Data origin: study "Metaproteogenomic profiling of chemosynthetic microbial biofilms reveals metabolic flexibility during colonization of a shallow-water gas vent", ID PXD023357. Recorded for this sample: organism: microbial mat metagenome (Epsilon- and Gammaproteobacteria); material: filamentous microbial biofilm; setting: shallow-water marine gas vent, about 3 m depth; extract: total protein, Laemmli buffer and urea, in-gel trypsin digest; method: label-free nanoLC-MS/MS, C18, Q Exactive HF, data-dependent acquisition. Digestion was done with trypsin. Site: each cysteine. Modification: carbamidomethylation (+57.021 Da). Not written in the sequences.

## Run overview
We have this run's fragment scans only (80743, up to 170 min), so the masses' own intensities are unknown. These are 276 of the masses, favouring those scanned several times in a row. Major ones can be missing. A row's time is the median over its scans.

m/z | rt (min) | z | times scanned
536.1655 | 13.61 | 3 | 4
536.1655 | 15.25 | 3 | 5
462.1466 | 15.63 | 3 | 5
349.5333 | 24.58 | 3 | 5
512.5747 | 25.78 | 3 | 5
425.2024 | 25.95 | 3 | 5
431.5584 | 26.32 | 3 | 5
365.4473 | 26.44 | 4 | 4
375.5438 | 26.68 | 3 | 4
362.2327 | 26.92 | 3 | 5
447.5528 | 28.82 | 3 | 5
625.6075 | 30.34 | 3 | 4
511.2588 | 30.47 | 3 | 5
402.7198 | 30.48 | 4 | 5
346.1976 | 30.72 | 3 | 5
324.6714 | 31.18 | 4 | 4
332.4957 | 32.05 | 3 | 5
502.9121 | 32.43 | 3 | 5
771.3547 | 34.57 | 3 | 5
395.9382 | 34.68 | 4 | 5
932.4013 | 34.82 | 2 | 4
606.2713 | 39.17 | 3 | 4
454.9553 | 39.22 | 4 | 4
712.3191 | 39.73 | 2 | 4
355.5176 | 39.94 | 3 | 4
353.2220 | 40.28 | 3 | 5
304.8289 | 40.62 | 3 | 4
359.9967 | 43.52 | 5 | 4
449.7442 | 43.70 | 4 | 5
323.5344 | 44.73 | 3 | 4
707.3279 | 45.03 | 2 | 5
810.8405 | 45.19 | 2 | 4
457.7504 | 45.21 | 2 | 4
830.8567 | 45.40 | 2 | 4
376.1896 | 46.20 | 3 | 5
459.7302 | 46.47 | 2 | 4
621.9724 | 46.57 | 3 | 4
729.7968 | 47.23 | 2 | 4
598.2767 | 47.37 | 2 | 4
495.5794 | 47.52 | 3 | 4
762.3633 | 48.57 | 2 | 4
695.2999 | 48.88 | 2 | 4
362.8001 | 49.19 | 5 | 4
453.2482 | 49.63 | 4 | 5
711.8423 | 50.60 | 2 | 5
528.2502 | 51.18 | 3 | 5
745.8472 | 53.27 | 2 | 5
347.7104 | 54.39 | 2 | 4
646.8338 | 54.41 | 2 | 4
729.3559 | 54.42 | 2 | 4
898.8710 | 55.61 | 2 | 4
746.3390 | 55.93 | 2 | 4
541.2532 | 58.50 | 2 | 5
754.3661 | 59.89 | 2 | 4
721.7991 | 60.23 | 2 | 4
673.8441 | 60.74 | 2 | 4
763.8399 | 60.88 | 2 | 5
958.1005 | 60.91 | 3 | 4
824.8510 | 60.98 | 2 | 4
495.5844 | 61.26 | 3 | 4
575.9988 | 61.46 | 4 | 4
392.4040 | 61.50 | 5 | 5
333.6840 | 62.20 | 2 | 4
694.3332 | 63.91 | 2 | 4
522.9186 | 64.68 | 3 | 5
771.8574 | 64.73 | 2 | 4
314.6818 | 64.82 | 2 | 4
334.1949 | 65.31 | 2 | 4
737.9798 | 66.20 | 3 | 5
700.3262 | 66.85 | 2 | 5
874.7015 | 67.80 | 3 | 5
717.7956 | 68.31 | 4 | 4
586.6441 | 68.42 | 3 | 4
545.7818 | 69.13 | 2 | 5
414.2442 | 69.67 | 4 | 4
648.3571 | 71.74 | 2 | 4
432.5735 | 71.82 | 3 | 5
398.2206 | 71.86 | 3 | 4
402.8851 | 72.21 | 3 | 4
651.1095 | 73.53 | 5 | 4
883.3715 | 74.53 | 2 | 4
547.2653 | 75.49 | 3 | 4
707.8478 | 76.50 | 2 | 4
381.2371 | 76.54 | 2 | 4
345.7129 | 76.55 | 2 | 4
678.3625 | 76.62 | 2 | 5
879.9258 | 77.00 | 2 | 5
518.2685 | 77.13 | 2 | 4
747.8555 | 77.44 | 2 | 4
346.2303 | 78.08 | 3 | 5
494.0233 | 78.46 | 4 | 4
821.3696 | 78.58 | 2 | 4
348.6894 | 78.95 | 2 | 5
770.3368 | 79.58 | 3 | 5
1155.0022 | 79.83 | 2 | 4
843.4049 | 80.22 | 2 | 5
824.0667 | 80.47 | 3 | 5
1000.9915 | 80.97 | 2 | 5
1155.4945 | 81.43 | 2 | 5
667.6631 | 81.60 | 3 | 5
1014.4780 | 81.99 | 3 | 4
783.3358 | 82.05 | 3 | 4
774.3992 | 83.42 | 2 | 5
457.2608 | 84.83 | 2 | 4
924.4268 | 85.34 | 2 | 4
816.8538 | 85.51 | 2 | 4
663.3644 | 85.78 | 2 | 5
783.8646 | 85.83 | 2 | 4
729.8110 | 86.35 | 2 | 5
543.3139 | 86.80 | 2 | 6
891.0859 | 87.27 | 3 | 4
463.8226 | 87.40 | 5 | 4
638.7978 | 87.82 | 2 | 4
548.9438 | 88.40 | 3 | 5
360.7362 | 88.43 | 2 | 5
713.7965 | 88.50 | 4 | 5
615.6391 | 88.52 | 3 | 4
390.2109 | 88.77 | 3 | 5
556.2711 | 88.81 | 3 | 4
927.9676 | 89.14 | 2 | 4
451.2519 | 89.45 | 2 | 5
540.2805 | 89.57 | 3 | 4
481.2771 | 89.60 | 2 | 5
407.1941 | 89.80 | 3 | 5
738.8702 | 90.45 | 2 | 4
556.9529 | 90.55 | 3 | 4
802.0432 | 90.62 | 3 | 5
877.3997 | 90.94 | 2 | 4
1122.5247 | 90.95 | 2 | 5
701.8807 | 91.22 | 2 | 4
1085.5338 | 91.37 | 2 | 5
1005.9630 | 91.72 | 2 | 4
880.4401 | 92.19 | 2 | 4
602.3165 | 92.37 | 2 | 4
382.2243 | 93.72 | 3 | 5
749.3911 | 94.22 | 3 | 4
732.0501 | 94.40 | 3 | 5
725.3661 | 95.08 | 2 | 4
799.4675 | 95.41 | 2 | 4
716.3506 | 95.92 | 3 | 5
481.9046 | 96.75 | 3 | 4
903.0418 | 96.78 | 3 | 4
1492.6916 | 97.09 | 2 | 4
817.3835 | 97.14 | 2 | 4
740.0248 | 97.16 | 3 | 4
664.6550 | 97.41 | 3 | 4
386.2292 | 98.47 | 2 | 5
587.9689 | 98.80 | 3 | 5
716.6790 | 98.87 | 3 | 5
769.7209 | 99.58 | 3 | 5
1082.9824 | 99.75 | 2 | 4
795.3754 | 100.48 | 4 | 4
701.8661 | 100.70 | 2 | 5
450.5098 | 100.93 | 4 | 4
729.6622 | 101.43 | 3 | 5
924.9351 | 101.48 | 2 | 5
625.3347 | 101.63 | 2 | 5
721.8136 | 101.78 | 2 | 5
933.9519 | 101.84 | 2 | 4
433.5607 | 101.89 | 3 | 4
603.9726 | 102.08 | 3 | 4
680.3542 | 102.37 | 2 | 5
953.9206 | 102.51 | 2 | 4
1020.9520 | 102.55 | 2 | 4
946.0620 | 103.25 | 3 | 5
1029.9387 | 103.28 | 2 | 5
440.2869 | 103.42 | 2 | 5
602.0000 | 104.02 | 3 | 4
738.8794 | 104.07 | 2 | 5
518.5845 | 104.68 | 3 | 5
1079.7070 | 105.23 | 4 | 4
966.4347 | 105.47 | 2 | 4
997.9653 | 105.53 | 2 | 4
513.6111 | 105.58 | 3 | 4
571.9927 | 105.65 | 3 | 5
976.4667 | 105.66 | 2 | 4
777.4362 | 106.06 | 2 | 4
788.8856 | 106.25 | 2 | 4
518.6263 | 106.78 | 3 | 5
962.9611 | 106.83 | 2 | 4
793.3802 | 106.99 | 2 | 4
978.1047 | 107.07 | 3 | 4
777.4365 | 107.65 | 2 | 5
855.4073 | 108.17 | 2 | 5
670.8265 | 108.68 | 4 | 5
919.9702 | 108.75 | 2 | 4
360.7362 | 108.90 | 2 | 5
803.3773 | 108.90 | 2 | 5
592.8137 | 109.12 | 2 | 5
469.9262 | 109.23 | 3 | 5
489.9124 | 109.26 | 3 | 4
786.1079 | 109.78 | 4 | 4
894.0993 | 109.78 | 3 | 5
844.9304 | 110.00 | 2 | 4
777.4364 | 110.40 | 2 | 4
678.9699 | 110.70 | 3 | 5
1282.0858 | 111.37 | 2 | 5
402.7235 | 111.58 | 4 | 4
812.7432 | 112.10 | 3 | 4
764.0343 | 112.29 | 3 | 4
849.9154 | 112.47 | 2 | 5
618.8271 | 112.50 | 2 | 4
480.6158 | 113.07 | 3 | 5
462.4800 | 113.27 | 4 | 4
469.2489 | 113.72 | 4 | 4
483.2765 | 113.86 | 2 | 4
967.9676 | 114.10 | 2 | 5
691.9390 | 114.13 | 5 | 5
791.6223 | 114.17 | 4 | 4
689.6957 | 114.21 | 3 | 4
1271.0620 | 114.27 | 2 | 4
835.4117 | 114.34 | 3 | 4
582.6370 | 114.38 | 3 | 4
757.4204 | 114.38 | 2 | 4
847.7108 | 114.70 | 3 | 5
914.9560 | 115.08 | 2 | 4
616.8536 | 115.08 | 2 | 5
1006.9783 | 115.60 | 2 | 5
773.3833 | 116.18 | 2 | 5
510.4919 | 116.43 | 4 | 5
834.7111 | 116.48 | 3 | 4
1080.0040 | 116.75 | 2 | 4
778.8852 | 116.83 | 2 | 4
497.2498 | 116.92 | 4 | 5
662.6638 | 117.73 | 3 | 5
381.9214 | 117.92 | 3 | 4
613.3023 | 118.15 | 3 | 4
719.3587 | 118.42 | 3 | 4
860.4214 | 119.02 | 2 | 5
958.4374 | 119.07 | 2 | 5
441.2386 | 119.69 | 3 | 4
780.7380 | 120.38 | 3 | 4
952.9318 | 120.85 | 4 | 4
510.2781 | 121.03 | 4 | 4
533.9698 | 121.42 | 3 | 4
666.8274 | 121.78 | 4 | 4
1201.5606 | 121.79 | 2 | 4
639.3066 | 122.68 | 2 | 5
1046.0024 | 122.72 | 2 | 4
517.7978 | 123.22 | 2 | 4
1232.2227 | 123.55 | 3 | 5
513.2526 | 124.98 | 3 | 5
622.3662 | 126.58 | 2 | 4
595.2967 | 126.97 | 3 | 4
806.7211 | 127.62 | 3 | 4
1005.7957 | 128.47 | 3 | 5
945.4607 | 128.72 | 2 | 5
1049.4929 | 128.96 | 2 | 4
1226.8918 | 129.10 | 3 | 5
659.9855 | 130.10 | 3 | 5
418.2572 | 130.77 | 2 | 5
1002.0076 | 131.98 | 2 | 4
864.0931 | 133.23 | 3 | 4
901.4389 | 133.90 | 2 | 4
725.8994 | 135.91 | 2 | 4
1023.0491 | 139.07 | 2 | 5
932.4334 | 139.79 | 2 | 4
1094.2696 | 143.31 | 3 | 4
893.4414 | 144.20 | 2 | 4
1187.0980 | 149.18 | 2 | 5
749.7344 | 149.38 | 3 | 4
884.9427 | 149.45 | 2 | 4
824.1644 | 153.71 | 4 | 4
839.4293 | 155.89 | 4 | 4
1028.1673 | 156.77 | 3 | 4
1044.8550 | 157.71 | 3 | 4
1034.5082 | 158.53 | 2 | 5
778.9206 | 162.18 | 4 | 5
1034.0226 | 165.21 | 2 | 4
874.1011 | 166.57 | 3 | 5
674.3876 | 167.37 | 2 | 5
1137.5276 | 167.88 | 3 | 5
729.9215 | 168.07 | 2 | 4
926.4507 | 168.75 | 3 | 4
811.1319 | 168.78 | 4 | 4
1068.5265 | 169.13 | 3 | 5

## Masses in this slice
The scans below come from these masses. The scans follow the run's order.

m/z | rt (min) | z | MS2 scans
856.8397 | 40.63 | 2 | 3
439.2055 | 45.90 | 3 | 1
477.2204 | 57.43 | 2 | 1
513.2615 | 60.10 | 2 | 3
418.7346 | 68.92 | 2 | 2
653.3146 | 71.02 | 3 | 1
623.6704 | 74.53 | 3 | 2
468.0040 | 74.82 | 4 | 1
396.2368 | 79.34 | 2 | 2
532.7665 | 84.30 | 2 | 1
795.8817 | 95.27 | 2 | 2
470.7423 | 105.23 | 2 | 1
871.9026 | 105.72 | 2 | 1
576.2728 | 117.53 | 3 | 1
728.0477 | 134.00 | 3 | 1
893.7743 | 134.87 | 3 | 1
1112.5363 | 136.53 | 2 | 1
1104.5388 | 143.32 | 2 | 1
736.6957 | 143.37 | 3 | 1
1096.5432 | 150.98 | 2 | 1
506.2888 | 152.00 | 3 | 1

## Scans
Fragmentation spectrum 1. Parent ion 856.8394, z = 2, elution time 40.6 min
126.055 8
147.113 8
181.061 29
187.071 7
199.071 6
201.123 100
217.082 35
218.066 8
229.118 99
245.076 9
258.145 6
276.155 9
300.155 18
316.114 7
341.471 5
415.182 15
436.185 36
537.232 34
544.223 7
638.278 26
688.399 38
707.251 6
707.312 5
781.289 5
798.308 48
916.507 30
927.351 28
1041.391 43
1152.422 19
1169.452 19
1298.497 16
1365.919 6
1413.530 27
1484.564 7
Assignment: DLAEENNECTTCEK
Est. probability: 99%
Peak labels:
m/z 147.113: y1
m/z 201.123: a2
m/z 229.118: b2
m/z 258.145: y2-H2O
m/z 276.155: y2
m/z 300.155: b3
m/z 436.185: y3
m/z 537.232: y4
m/z 638.278: y5
m/z 781.289: y6-NH3
m/z 798.308: y6
m/z 927.351: y7
m/z 1041.391: y8
m/z 1413.530: y11
m/z 1484.564: y12

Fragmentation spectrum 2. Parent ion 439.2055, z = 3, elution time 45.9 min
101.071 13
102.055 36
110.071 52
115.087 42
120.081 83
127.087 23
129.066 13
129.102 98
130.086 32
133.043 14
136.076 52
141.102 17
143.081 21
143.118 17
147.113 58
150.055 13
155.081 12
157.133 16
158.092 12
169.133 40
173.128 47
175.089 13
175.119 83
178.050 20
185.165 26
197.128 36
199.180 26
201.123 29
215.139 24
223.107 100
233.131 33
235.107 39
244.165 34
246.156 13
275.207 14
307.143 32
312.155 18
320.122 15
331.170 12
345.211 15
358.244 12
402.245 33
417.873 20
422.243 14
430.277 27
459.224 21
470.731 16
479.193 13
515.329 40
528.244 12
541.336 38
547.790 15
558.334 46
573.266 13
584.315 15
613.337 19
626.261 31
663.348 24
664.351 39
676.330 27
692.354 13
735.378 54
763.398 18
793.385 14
Assignment: M(+15.99)LDFNEQM(+15.99)KK
Est. probability: 99%
Peak labels:
m/z 101.071: Imm-Q
m/z 102.055: Imm-E
m/z 120.081: Imm-F
m/z 129.102: y1-H2O
m/z 130.086: y1-NH3
m/z 147.113: y1
m/z 197.128: b2-CH4SO
m/z 233.131: a2
m/z 275.207: y2
m/z 312.155: b3-CH4SO
m/z 331.170: y5-H2O++
m/z 358.244: y3-CH4SO
m/z 417.873: precursor-CH4SO+++
m/z 422.243: y3
m/z 459.224: b4-CH4SO
m/z 470.731: y7++
m/z 528.244: y8++
m/z 573.266: b5-CH4SO
m/z 793.385: y6

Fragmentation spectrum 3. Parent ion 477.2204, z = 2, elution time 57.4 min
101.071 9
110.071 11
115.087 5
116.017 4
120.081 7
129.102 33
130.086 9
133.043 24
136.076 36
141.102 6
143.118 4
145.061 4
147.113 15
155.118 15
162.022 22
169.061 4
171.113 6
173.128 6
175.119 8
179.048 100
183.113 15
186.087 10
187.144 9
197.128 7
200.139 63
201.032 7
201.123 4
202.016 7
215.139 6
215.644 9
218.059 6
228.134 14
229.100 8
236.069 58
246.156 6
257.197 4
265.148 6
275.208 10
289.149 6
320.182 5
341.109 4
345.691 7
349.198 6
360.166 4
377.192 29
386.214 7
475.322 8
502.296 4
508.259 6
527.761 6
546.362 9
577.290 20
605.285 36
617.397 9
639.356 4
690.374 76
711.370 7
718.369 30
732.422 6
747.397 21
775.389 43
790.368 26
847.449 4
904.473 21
Assignment: YGRPMLGC
Est. probability: 98%
Peak labels:
m/z 133.043: Imm-C(cam)
m/z 136.076: Imm-Y
m/z 179.048: y1
m/z 218.059: y2-H2O
m/z 236.069: y2
m/z 349.198: a3
m/z 360.166: b3-NH3
m/z 377.192: b3
m/z 577.290: a5
m/z 605.285: b5
m/z 690.374: a6
m/z 718.369: b6
m/z 747.397: a7
m/z 775.389: b7
m/z 790.368: y7

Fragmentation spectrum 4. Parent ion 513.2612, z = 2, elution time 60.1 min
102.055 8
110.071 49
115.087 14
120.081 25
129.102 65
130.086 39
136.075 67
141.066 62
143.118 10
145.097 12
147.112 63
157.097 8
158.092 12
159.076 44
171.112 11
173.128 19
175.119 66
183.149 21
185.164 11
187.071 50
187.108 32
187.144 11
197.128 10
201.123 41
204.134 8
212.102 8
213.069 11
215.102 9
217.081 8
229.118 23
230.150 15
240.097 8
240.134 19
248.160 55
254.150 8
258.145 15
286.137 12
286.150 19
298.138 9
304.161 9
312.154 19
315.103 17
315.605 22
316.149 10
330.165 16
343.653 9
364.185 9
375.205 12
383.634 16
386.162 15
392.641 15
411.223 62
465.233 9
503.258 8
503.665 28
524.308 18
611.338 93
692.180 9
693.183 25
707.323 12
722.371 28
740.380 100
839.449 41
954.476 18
Assignment: ADVESLYTK
Est. probability: 99%
Peak labels:
m/z 102.055: Imm-E
m/z 129.102: y1-H2O
m/z 130.086: y1-NH3
m/z 136.075: Imm-Y
m/z 147.112: y1
m/z 159.076: a2
m/z 173.128: internal SL-CO
m/z 187.071: b2
m/z 187.108: internal DV-CO
m/z 201.123: internal SL
m/z 215.102: internal DV
m/z 217.081: internal ES
m/z 229.118: internal VE
m/z 230.150: y2-H2O
m/z 248.160: y2
m/z 258.145: a3
m/z 286.137: b3
m/z 298.138: internal VES-H2O
m/z 312.154: internal ESL-H2O
m/z 316.149: internal VES
m/z 330.165: internal ESL
m/z 364.185: internal SLY
m/z 411.223: y3
m/z 465.233: internal SLYT
m/z 524.308: y4
m/z 611.338: y5
m/z 722.371: y6-H2O
m/z 740.380: y6
m/z 839.449: y7
m/z 954.476: y8

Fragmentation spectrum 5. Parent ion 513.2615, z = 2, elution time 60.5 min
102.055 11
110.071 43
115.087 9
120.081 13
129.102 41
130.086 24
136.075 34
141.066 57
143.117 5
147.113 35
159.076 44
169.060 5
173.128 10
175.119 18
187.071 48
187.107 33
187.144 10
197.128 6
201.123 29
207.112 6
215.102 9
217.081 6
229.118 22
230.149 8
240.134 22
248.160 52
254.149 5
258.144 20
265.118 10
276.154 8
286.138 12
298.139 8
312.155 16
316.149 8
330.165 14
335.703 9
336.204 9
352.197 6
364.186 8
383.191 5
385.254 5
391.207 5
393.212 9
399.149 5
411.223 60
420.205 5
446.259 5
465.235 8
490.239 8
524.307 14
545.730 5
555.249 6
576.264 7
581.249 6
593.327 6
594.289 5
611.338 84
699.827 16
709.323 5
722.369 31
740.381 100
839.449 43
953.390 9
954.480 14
Same precursor as scan 4 and at about the same time. The peaks in common include that scan's y1, y2, y3, y4, y5, y6, y7 and y8.
Assignment: ADVESLYTK
Est. probability: 99%
Peak labels:
m/z 102.055: Imm-E
m/z 129.102: y1-H2O
m/z 130.086: y1-NH3
m/z 136.075: Imm-Y
m/z 147.113: y1
m/z 159.076: a2
m/z 169.060: b2-H2O
m/z 173.128: internal SL-CO
m/z 187.071: b2
m/z 187.107: internal DV-CO
m/z 201.123: internal SL
m/z 215.102: internal DV
m/z 217.081: internal ES
m/z 229.118: internal VE
m/z 230.149: y2-H2O
m/z 248.160: y2
m/z 258.144: a3
m/z 265.118: internal YT
m/z 286.138: b3
m/z 298.139: internal VES-H2O
m/z 312.155: internal ESL-H2O
m/z 316.149: internal VES
m/z 330.165: internal ESL
m/z 364.186: internal SLY
m/z 393.212: y3-H2O
m/z 411.223: y3
m/z 465.235: internal SLYT
m/z 524.307: y4
m/z 593.327: y5-H2O
m/z 611.338: y5
m/z 722.369: y6-H2O
m/z 740.381: y6
m/z 839.449: y7
m/z 954.480: y8

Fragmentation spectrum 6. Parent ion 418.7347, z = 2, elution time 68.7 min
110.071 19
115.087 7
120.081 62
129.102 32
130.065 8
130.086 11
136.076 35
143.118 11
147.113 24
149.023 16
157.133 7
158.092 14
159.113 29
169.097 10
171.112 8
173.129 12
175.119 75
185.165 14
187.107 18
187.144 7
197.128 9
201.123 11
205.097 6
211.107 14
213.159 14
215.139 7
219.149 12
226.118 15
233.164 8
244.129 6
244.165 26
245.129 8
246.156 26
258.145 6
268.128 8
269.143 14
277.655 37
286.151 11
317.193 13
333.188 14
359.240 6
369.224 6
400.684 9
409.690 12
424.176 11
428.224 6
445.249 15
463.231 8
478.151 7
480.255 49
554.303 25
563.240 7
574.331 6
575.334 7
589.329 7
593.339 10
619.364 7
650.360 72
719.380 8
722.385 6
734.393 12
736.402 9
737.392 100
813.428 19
Assignment: VSGLFSAR
Est. probability: 99%
Peak labels:
m/z 120.081: Imm-F
m/z 143.118: internal GL-CO
m/z 158.092: y1-NH3
m/z 159.113: a2
m/z 169.097: b2-H2O
m/z 171.112: internal GL
m/z 175.119: y1
m/z 187.107: b2
m/z 226.118: b3-H2O
m/z 244.129: b3
m/z 246.156: y2
m/z 258.145: internal SGL
m/z 333.188: y3
m/z 463.231: y4-NH3
m/z 480.255: y4
m/z 575.334: y5-H2O
m/z 593.339: y5
m/z 650.360: y6
m/z 719.380: y7-H2O
m/z 737.392: y7

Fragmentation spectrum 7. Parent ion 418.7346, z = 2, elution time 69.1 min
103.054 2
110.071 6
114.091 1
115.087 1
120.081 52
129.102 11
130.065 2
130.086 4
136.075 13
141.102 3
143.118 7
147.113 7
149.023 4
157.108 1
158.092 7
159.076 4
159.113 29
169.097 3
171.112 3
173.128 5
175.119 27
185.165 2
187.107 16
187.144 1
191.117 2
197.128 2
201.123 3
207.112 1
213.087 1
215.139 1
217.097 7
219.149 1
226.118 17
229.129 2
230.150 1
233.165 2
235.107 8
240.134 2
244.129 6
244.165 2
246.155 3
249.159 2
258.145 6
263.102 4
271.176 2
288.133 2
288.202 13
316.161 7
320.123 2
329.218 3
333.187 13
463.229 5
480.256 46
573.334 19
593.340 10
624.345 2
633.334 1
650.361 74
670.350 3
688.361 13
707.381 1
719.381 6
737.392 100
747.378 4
Same precursor as scan 6 and at about the same time. Recurring here: that scan's b3, y1, y2, y3, y4, y5, y6 and y7.
Assignment: VSGLFSAR
Est. probability: 99%
Peak labels:
m/z 120.081: Imm-F
m/z 143.118: internal GL-CO
m/z 157.108: y1-H2O
m/z 158.092: y1-NH3
m/z 159.076: internal SA
m/z 159.113: a2
m/z 169.097: b2-H2O
m/z 171.112: internal GL
m/z 175.119: y1
m/z 187.107: b2
m/z 207.112: internal FS-CO
m/z 217.097: internal FS-H2O
m/z 226.118: b3-H2O
m/z 229.129: y2-NH3
m/z 235.107: internal FS
m/z 240.134: internal SGL-H2O
m/z 244.129: b3
m/z 246.155: y2
m/z 258.145: internal SGL
m/z 316.161: y3-NH3
m/z 333.187: y3
m/z 463.229: y4-NH3
m/z 480.256: y4
m/z 593.340: y5
m/z 633.334: y6-NH3
m/z 650.361: y6
m/z 719.381: y7-H2O
m/z 737.392: y7

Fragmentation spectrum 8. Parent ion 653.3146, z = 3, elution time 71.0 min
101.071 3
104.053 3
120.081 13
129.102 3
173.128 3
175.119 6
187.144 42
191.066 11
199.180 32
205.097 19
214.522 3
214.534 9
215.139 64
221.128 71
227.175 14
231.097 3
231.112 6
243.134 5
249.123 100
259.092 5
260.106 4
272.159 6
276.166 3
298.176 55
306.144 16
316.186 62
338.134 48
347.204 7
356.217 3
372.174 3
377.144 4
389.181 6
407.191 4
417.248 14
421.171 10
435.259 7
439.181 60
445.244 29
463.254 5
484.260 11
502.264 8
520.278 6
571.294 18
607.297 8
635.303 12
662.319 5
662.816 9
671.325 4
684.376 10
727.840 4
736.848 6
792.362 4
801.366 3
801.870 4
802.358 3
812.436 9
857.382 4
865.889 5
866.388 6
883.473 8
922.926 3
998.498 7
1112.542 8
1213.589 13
Assignment: unassigned

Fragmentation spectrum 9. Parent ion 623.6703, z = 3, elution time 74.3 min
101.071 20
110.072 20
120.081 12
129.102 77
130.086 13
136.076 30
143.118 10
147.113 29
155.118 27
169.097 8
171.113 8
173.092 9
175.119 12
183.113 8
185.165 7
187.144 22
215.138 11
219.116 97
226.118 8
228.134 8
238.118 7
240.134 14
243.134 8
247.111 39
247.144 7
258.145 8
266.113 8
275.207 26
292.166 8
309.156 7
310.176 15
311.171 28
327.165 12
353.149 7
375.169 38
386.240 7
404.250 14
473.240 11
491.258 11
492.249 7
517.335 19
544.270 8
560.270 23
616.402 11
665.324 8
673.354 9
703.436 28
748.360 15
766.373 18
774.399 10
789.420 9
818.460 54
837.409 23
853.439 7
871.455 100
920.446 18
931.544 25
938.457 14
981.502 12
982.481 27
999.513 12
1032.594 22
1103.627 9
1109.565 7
Assignment: KYTASGGTATLDSVIEKK
Est. probability: 99%
Peak labels:
m/z 129.102: y1-H2O
m/z 130.086: y1-NH3
m/z 136.076: Imm-Y
m/z 147.113: y1
m/z 275.207: y2
m/z 292.166: b2
m/z 386.240: y3-H2O
m/z 404.250: y3
m/z 517.335: y4
m/z 616.402: y5
m/z 665.324: b7
m/z 703.436: y6
m/z 748.360: b8-H2O
m/z 766.373: b8
m/z 789.420: y16++
m/z 818.460: y7
m/z 837.409: b9
m/z 853.439: b17-NH3++
m/z 920.446: b10-H2O
m/z 931.544: y8
m/z 938.457: b10
m/z 1032.594: y9
m/z 1103.627: y10

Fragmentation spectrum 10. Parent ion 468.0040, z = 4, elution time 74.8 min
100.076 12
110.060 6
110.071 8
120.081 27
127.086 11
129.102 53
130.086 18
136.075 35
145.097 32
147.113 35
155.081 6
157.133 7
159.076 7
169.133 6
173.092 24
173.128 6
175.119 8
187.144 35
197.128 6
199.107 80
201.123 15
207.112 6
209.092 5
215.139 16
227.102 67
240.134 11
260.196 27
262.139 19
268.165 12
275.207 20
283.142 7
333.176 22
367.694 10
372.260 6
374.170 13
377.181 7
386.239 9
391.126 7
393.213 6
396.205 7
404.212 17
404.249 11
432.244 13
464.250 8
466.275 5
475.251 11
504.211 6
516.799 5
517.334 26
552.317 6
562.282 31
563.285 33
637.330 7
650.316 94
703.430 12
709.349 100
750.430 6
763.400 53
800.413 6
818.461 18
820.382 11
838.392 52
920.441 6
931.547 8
Same neutral mass as scan 9, at another charge and at about the same time. The peaks in common include scan 9's y1, y2, y3, y4, y6, y7 and y8.
Assignment: KYTASGGTATLDSVIEKK
Est. probability: 99%
Peak labels:
m/z 129.102: y1-H2O
m/z 130.086: y1-NH3
m/z 136.075: Imm-Y
m/z 147.113: y1
m/z 275.207: y2
m/z 386.239: y3-H2O
m/z 393.213: b3
m/z 404.249: y3
m/z 464.250: b4
m/z 466.275: y8++
m/z 516.799: y9++
m/z 517.334: y4
m/z 552.317: y10++
m/z 703.430: y6
m/z 818.461: y7
m/z 820.382: b9-NH3
m/z 920.441: b10-H2O
m/z 931.547: y8

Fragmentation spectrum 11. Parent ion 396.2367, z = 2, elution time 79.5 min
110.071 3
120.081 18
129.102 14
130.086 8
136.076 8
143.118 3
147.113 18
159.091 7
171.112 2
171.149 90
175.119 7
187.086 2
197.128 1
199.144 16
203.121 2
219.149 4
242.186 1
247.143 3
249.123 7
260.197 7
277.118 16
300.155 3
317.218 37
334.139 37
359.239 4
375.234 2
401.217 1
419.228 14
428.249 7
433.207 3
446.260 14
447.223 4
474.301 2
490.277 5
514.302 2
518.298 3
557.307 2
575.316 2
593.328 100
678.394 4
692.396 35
Assignment: VVFEGLK
Est. probability: 95%
Peak labels:
m/z 120.081: Imm-F
m/z 129.102: y1-H2O
m/z 130.086: y1-NH3
m/z 143.118: internal GL-CO
m/z 147.113: y1
m/z 171.112: internal GL
m/z 171.149: a2
m/z 199.144: b2
m/z 219.149: internal VF-CO
m/z 242.186: y2-H2O
m/z 247.143: internal VF
m/z 249.123: internal FE-CO
m/z 260.197: y2
m/z 277.118: internal FE
m/z 300.155: internal EGL
m/z 317.218: y3
m/z 334.139: internal FEG
m/z 428.249: y4-H2O
m/z 433.207: internal VFEG
m/z 446.260: y4
m/z 447.223: internal FEGL
m/z 575.316: y5-H2O
m/z 593.328: y5
m/z 692.396: y6

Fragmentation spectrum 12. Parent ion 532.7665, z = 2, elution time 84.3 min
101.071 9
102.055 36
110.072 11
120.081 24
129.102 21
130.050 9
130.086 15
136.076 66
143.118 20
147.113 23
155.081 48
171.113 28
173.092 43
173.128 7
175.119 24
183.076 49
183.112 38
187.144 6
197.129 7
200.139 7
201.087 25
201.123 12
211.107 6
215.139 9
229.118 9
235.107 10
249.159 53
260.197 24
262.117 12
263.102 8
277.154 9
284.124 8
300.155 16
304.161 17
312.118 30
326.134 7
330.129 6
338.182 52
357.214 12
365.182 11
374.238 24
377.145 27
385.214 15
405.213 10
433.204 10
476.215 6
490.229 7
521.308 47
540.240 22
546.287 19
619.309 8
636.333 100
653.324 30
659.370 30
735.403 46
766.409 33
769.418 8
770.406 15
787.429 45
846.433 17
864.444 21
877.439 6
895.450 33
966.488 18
Assignment: EAEVDFNLK
Est. probability: 99%
Peak labels:
m/z 102.055: a1
m/z 120.081: Imm-F
m/z 129.102: y1-H2O
m/z 130.086: y1-NH3
m/z 147.113: y1
m/z 173.092: a2
m/z 183.076: b2-H2O
m/z 201.087: b2
m/z 260.197: y2
m/z 300.155: internal AEV
m/z 312.118: b3-H2O
m/z 330.129: b3
m/z 357.214: y3-NH3
m/z 374.238: y3
m/z 377.145: internal DFN
m/z 476.215: internal VDFN
m/z 490.229: internal DFNL
m/z 521.308: y4
m/z 619.309: y5-NH3
m/z 636.333: y5
m/z 735.403: y6
m/z 846.433: y7-H2O
m/z 864.444: y7

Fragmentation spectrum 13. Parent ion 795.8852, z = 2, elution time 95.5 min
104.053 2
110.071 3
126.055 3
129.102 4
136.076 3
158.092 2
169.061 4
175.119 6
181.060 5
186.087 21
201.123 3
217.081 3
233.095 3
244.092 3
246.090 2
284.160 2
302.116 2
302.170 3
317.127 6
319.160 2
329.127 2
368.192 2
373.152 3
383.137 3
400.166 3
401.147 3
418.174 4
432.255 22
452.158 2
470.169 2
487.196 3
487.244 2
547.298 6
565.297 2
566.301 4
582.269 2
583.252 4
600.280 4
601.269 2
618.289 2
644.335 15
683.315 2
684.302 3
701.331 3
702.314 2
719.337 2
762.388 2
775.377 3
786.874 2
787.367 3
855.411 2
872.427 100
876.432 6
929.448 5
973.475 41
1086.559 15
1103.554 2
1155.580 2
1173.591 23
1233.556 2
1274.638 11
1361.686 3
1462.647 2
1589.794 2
Assignment: KDDENINSQPFQR
Est. probability: 80%
Peak labels:
m/z 158.092: y1-NH3
m/z 175.119: y1
m/z 547.298: y4
m/z 762.388: y6
m/z 786.874: precursor-H2O++
m/z 787.367: precursor-NH3++
m/z 876.432: y7
m/z 1103.554: y9
m/z 1462.647: y12

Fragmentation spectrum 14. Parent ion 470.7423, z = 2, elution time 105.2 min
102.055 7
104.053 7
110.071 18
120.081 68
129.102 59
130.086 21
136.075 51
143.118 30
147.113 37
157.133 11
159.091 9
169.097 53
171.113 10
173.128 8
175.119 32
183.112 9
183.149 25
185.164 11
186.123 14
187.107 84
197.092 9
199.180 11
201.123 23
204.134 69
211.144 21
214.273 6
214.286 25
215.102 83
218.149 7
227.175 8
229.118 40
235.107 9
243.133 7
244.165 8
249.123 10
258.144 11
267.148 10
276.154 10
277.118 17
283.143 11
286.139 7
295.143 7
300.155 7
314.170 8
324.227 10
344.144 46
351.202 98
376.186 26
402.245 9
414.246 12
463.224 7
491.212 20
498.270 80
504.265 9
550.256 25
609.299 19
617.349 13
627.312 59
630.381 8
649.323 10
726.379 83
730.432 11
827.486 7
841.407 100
Assignment: VDVEFFGK
Est. probability: 99%
Peak labels:
m/z 102.055: Imm-E
m/z 120.081: Imm-F
m/z 129.102: y1-H2O
m/z 130.086: y1-NH3
m/z 147.113: y1
m/z 186.123: y2-H2O
m/z 187.107: a2
m/z 197.092: b2-H2O
m/z 201.123: internal VE-CO
m/z 204.134: y2
m/z 215.102: b2
m/z 229.118: internal VE
m/z 249.123: internal EF-CO
m/z 267.148: internal FF-CO
m/z 277.118: internal EF
m/z 295.143: internal FF
m/z 314.170: b3
m/z 344.144: internal DVE
m/z 351.202: y3
m/z 376.186: internal VEF
m/z 491.212: internal DVEF
m/z 498.270: y4
m/z 609.299: y5-H2O
m/z 627.312: y5
m/z 726.379: y6
m/z 841.407: y7

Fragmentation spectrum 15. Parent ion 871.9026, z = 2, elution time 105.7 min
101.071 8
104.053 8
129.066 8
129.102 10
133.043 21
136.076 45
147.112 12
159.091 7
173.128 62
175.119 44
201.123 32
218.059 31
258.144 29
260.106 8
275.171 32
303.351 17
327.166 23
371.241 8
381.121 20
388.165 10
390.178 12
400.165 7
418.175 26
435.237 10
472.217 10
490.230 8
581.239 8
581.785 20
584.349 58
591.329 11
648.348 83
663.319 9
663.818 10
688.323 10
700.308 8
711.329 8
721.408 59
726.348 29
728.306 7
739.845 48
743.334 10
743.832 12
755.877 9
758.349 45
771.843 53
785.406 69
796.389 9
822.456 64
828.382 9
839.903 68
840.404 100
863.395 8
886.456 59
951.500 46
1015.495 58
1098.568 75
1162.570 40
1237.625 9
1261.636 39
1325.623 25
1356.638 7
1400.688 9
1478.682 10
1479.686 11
Assignment: SLGCYFETHGGVM(+15.99)IR
Est. probability: 99%
Peak labels:
m/z 104.053: Imm-M
m/z 133.043: Imm-C(cam)
m/z 136.076: Imm-Y
m/z 173.128: a2
m/z 175.119: y1
m/z 201.123: b2
m/z 218.059: internal GC
m/z 258.144: b3
m/z 371.241: y3-CH4SO
m/z 381.121: internal GCY
m/z 390.178: a4
m/z 400.165: b4-H2O
m/z 418.175: b4
m/z 435.237: y3
m/z 581.239: b5
m/z 581.785: y10++
m/z 584.349: y6-CH4SO
m/z 591.329: y5
m/z 648.348: y6
m/z 663.319: y11++
m/z 663.818: y11++ iso1
m/z 700.308: a6
m/z 711.329: y12-CH4SO++
m/z 721.408: y7-CH4SO
m/z 728.306: b6
m/z 739.845: y13-CH4SO++
m/z 743.334: y12++
m/z 743.832: y12++ iso1
m/z 771.843: y13++
m/z 785.406: y7
m/z 796.389: y14-CH4SO++
m/z 822.456: y8-CH4SO
m/z 828.382: y14++
m/z 839.903: precursor-CH4SO++
m/z 840.404: precursor-CH4SO++ iso1
m/z 863.395: precursor-NH3++
m/z 886.456: y8
m/z 951.500: y9-CH4SO
m/z 1015.495: y9
m/z 1098.568: y10-CH4SO
m/z 1162.570: y10
m/z 1261.636: y11-CH4SO
m/z 1325.623: y11
m/z 1478.682: y13-CH4SO
m/z 1479.686: y13-CH4SO iso1

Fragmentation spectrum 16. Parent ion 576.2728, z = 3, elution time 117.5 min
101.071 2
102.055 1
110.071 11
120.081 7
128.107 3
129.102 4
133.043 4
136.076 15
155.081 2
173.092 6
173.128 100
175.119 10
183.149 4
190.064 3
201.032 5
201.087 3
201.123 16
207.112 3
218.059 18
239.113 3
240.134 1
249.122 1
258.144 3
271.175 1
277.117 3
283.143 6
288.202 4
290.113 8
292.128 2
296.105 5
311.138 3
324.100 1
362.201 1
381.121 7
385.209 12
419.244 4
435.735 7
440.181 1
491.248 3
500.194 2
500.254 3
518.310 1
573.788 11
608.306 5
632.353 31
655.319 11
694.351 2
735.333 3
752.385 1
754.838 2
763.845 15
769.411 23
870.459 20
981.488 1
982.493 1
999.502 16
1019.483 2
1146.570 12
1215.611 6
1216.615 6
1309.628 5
Compared with scan 15, the neutral mass is about 15.99 Da lighter. The peaks in common include scan 15's b2, b3 and y1. Shifted by that mass: scan 15's y3 to 419.244, y6 to 632.353, y7 to 769.411, y8 to 870.459, y9 to 999.502.
Assignment: SLGCYFETHGGVMIR
Est. probability: 99%
Peak labels:
m/z 102.055: Imm-E
m/z 110.071: Imm-H
m/z 120.081: Imm-F
m/z 133.043: Imm-C(cam)
m/z 136.076: Imm-Y
m/z 173.128: a2
m/z 175.119: y1
m/z 190.064: internal GC-CO
m/z 201.123: b2
m/z 218.059: internal GC
m/z 239.113: internal TH
m/z 240.134: b3-H2O
m/z 249.122: internal FE-CO
m/z 258.144: b3
m/z 271.175: y2-NH3
m/z 277.117: internal FE
m/z 283.143: internal YF-CO
m/z 288.202: y2
m/z 296.105: internal CY-CO
m/z 311.138: internal YF
m/z 324.100: internal CY
m/z 381.121: internal GCY
m/z 385.209: y7++
m/z 419.244: y3
m/z 435.735: y8++
m/z 440.181: internal YFE
m/z 491.248: y9-H2O++
m/z 500.254: y9++
m/z 518.310: y4
m/z 573.788: y10++
m/z 632.353: y6
m/z 655.319: y11++
m/z 735.333: y12++
m/z 752.385: y7-NH3
m/z 754.838: y13-H2O++
m/z 763.845: y13++
m/z 769.411: y7
m/z 870.459: y8
m/z 981.488: y9-H2O
m/z 982.493: y9-H2O iso1
m/z 999.502: y9
m/z 1146.570: y10
m/z 1309.628: y11

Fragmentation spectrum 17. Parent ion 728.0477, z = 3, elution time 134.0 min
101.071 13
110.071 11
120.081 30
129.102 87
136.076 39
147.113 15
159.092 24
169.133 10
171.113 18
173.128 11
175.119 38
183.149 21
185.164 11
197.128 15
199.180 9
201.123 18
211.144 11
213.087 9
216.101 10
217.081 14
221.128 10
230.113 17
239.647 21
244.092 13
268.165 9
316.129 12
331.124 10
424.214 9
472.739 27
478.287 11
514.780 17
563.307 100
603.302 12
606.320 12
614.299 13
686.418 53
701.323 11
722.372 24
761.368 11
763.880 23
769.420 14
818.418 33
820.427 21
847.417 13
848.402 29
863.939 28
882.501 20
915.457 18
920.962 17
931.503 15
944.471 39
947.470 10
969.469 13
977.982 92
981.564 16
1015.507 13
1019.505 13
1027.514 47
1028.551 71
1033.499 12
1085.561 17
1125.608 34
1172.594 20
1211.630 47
Assignment: KVNNSIQFLSETVEDFRR
Est. probability: 99%
Peak labels:
m/z 101.071: Imm-Q
m/z 120.081: Imm-F
m/z 175.119: y1
m/z 211.144: b2-NH3
m/z 239.647: y3++
m/z 478.287: y3
m/z 763.880: y12++
m/z 820.427: y13++
m/z 863.939: y14++
m/z 920.962: y15++
m/z 931.503: b8
m/z 969.469: y16-NH3++
m/z 977.982: y16++
m/z 1027.514: y17++
m/z 1033.499: y8-H2O

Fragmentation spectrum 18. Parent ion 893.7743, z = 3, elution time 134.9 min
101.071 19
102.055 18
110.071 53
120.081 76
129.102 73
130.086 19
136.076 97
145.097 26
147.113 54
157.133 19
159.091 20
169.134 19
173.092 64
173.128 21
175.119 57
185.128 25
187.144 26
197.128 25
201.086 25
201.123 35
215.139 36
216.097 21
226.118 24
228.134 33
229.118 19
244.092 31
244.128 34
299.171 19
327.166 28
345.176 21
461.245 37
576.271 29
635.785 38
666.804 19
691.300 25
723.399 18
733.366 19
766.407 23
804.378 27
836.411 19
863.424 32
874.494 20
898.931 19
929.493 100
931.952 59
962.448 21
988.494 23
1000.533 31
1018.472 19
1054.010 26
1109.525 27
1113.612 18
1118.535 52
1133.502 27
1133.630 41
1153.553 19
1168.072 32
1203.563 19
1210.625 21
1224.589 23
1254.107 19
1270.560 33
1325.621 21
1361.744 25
Assignment: TAATVEMIHAASLLHDDVIDDANTR
Est. probability: 99%
Peak labels:
m/z 102.055: Imm-E
m/z 110.071: Imm-H
m/z 145.097: a2
m/z 173.092: b2
m/z 173.128: internal TV-CO
m/z 175.119: y1
m/z 201.123: internal TV
m/z 216.097: internal NT
m/z 226.118: b3-H2O
m/z 229.118: internal VE
m/z 244.128: b3
m/z 327.166: b4-H2O
m/z 345.176: b4
m/z 461.245: y4
m/z 576.271: y5
m/z 635.785: y11++
m/z 691.300: y6
m/z 804.378: y7
m/z 836.411: y23+++
m/z 863.424: y16++
m/z 931.952: y17++
m/z 988.494: y18++
m/z 1018.472: y9
m/z 1054.010: y19++
m/z 1109.525: y20-H2O++
m/z 1118.535: y20++
m/z 1133.502: y10
m/z 1168.072: y21++
m/z 1254.107: y23++
m/z 1270.560: y11

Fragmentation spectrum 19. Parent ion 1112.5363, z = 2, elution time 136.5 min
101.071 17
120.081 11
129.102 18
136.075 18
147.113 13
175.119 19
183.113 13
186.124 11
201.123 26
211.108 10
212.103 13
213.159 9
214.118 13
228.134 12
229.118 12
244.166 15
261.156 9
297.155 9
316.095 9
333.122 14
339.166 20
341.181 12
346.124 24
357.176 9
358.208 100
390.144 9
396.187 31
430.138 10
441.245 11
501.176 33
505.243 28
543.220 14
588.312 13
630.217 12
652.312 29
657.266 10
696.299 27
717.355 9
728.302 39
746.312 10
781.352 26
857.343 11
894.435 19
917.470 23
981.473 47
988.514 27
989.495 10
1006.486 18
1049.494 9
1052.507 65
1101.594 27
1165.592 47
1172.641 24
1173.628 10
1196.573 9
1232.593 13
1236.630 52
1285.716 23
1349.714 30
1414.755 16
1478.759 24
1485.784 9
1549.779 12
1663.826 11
Assignment: EVQGM(+15.99)NAELALASLEFM(+15.99)PNK
Est. probability: 99%
Peak labels:
m/z 101.071: Imm-Q
m/z 120.081: Imm-F
m/z 129.102: y1-H2O
m/z 147.113: y1
m/z 201.123: a2
m/z 211.108: b2-H2O
m/z 212.103: internal PN
m/z 228.134: internal VQ
m/z 229.118: b2
m/z 261.156: y2
m/z 333.122: internal QGM(+15.99)
m/z 339.166: b3-H2O
m/z 341.181: y3-NH3
m/z 357.176: b3
m/z 358.208: y3
m/z 390.144: internal GM(+15.99)NA
m/z 396.187: b4-H2O
m/z 441.245: y4-CH4SO
m/z 505.243: y4
m/z 543.220: b5-H2O
m/z 588.312: y5-CH4SO
m/z 652.312: y5
m/z 657.266: b6-H2O
m/z 717.355: y6-CH4SO
m/z 728.302: b7-H2O
m/z 746.312: b7
m/z 781.352: y6
m/z 857.343: b8-H2O
m/z 894.435: y7
m/z 917.470: y8-CH4SO
m/z 981.473: y8
m/z 988.514: y9-CH4SO
m/z 1052.507: y9
m/z 1101.594: y10-CH4SO
m/z 1165.592: y10
m/z 1236.630: y11
m/z 1285.716: y12-CH4SO
m/z 1349.714: y12
m/z 1414.755: y13-CH4SO
m/z 1478.759: y13
m/z 1485.784: y14-CH4SO
m/z 1549.779: y14
m/z 1663.826: y15

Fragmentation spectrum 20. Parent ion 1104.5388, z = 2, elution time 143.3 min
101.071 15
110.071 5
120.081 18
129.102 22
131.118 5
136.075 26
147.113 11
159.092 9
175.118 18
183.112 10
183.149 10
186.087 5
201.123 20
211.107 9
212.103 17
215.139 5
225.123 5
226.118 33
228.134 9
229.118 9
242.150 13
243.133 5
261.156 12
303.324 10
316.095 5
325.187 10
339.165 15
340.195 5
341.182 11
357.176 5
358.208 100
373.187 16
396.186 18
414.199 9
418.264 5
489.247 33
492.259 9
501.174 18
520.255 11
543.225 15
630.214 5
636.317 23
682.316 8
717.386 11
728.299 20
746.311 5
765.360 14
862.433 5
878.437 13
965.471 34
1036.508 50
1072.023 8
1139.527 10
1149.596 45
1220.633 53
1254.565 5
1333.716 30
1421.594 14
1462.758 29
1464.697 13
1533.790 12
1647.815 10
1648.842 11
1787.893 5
Against scan 19, this peptide measures about 15.99 Da lighter. Recurring here: that scan's b2, b3, b7, y1, y2 and y3. Shifted by that mass: scan 19's y4 to 489.247, y5 to 636.317, y6 to 765.360, y7 to 878.437, y8 to 965.471.
Assignment: EVQGM(+15.99)NAELALASLEFMPNK
Est. probability: 99%
Peak labels:
m/z 101.071: Imm-Q
m/z 120.081: Imm-F
m/z 129.102: y1-H2O
m/z 147.113: y1
m/z 186.087: internal QG
m/z 201.123: a2
m/z 211.107: b2-H2O
m/z 212.103: internal PN
m/z 215.139: internal EL-CO
m/z 225.123: internal EL-H2O
m/z 228.134: internal VQ
m/z 229.118: b2
m/z 243.133: internal EL
m/z 261.156: y2
m/z 339.165: b3-H2O
m/z 340.195: y3-H2O
m/z 341.182: y3-NH3
m/z 357.176: b3
m/z 358.208: y3
m/z 396.186: b4-H2O
m/z 414.199: b4
m/z 489.247: y4
m/z 543.225: b5-H2O
m/z 636.317: y5
m/z 682.316: b7-CH4SO
m/z 728.299: b7-H2O
m/z 746.311: b7
m/z 765.360: y6
m/z 878.437: y7
m/z 965.471: y8
m/z 1036.508: y9
m/z 1149.596: y10
m/z 1220.633: y11
m/z 1333.716: y12
m/z 1462.758: y13
m/z 1533.790: y14
m/z 1787.893: y17-CH4SO

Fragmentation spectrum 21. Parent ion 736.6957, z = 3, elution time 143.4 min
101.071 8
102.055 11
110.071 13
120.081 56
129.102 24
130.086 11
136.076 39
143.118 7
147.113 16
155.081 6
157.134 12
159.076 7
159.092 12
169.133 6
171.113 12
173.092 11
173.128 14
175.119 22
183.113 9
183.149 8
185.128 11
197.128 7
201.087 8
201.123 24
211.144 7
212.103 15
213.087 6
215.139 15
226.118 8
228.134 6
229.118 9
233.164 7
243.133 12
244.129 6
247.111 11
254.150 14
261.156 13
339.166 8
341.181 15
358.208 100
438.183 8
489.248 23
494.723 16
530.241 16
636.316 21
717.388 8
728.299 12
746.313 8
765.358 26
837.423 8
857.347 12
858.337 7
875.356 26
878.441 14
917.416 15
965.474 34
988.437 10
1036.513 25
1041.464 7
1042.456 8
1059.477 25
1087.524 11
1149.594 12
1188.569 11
Same neutral mass as scan 20, at another charge and at about the same time. The peaks in common include scan 20's y3, y4, y5, y6, y7, y8, y9 and y10.
Assignment: EVQGM(+15.99)NAELALASLEFMPNK
Est. probability: 99%
Peak labels:
m/z 101.071: Imm-Q
m/z 102.055: a1
m/z 120.081: Imm-F
m/z 129.102: y1-H2O
m/z 130.086: y1-NH3
m/z 147.113: y1
m/z 157.134: internal LA-CO
m/z 159.076: internal AS
m/z 173.092: internal AE-CO
m/z 185.128: internal LA
m/z 201.087: internal AE
m/z 201.123: a2
m/z 212.103: internal PN
m/z 215.139: internal EL-CO
m/z 228.134: internal VQ
m/z 229.118: b2
m/z 243.133: internal EL
m/z 244.129: y2-NH3
m/z 261.156: y2
m/z 339.166: b3-H2O
m/z 341.181: y3-NH3
m/z 358.208: y3
m/z 489.248: y4
m/z 636.316: y5
m/z 728.299: b7-H2O
m/z 746.313: b7
m/z 765.358: y6
m/z 857.347: b8-H2O
m/z 875.356: b8
m/z 878.441: y7
m/z 965.474: y8
m/z 988.437: b9
m/z 1036.513: y9
m/z 1041.464: b10-H2O
m/z 1042.456: b10-NH3
m/z 1059.477: b10
m/z 1149.594: y10

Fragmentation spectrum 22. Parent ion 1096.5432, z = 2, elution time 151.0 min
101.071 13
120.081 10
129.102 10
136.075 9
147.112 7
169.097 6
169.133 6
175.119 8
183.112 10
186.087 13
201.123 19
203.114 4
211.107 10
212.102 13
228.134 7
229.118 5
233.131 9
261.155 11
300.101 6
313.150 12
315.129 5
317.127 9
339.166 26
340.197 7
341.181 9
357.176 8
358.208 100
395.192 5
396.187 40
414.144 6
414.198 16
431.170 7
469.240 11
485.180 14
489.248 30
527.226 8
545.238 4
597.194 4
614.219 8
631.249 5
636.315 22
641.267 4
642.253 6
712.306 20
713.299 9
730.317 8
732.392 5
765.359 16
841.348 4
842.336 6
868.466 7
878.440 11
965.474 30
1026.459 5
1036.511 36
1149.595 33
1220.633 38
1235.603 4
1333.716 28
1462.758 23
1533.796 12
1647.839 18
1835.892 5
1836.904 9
Relative to scan 20, this peptide measures about 15.99 Da lighter. Recurring here: scan 20's y7, y8, y9, y10, y11, y12, y13 and y14. Moved by the same mass: scan 20's b7 to 730.317.
Assignment: EVQGMNAELALASLEFMPNK
Est. probability: 99%
Peak labels:
m/z 101.071: Imm-Q
m/z 120.081: Imm-F
m/z 129.102: y1-H2O
m/z 147.112: y1
m/z 186.087: internal QG
m/z 201.123: a2
m/z 211.107: b2-H2O
m/z 212.102: internal PN
m/z 228.134: internal VQ
m/z 229.118: b2
m/z 261.155: y2
m/z 315.129: internal NAE
m/z 317.127: internal QGM
m/z 339.166: b3-H2O
m/z 340.197: y3-H2O
m/z 341.181: y3-NH3
m/z 357.176: b3
m/z 358.208: y3
m/z 396.187: b4-H2O
m/z 414.198: b4
m/z 431.170: internal QGMN
m/z 489.248: y4
m/z 527.226: b5-H2O
m/z 545.238: b5
m/z 636.315: y5
m/z 641.267: b6-H2O
m/z 642.253: b6-NH3
m/z 712.306: b7-H2O
m/z 730.317: b7
m/z 765.359: y6
m/z 841.348: b8-H2O
m/z 842.336: b8-NH3
m/z 878.440: y7
m/z 965.474: y8
m/z 1026.459: b10-NH3
m/z 1036.511: y9
m/z 1149.595: y10
m/z 1220.633: y11
m/z 1333.716: y12
m/z 1462.758: y13
m/z 1533.796: y14
m/z 1647.839: y15
m/z 1835.892: y17
m/z 1836.904: y17 iso1

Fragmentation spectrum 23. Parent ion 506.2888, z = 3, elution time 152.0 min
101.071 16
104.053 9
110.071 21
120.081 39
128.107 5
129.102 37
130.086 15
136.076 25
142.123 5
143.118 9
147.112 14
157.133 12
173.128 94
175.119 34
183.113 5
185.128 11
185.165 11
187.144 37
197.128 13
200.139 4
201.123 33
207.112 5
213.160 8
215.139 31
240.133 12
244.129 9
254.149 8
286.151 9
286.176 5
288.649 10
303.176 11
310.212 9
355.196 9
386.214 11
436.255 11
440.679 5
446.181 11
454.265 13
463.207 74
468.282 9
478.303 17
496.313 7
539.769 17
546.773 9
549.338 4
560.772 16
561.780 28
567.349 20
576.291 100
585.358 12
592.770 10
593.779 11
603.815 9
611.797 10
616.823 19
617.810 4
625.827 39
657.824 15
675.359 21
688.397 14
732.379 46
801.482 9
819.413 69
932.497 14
Assignment: ITLASVLSGVICQR
Est. probability: 99%
Peak labels:
m/z 101.071: Imm-Q
m/z 157.133: internal LA-CO
m/z 173.128: internal LS-CO
m/z 175.119: y1
m/z 183.113: internal LS-H2O
m/z 185.128: internal LA
m/z 185.165: internal VL-CO
m/z 187.144: a2
m/z 197.128: b2-H2O
m/z 201.123: internal LS
m/z 213.160: internal VL
m/z 215.139: b2
m/z 244.129: internal SGV
m/z 286.151: y2-NH3
m/z 286.176: internal TLA
m/z 288.649: y4++
m/z 303.176: y2
m/z 310.212: b3-H2O
m/z 446.181: y3-NH3
m/z 463.207: y3
m/z 468.282: b5-H2O
m/z 567.349: b6-H2O
m/z 576.291: y4
m/z 585.358: b6
m/z 675.359: y5
m/z 732.379: y6
m/z 819.413: y7
m/z 932.497: y8

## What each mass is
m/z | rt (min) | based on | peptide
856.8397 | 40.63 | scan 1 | DLAEENNECTTCEK
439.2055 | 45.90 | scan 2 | M(+15.99)LDFNEQM(+15.99)KK
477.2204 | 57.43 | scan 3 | YGRPMLGC
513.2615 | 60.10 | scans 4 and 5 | ADVESLYTK
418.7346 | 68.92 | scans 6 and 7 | VSGLFSAR
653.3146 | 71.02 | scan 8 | unassigned
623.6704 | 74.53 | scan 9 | KYTASGGTATLDSVIEKK
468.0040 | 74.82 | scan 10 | KYTASGGTATLDSVIEKK
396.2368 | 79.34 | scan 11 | VVFEGLK
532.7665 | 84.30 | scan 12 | EAEVDFNLK
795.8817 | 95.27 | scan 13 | KDDENINSQPFQR (uncertain)
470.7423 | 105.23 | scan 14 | VDVEFFGK
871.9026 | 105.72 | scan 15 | SLGCYFETHGGVM(+15.99)IR
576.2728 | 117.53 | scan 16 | SLGCYFETHGGVMIR
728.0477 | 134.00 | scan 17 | KVNNSIQFLSETVEDFRR
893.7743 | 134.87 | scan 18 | TAATVEMIHAASLLHDDVIDDANTR
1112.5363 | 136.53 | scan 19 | EVQGM(+15.99)NAELALASLEFM(+15.99)PNK
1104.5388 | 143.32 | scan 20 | EVQGM(+15.99)NAELALASLEFMPNK
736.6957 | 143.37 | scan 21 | EVQGM(+15.99)NAELALASLEFMPNK
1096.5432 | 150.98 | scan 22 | EVQGMNAELALASLEFMPNK
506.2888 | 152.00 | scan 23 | ITLASVLSGVICQR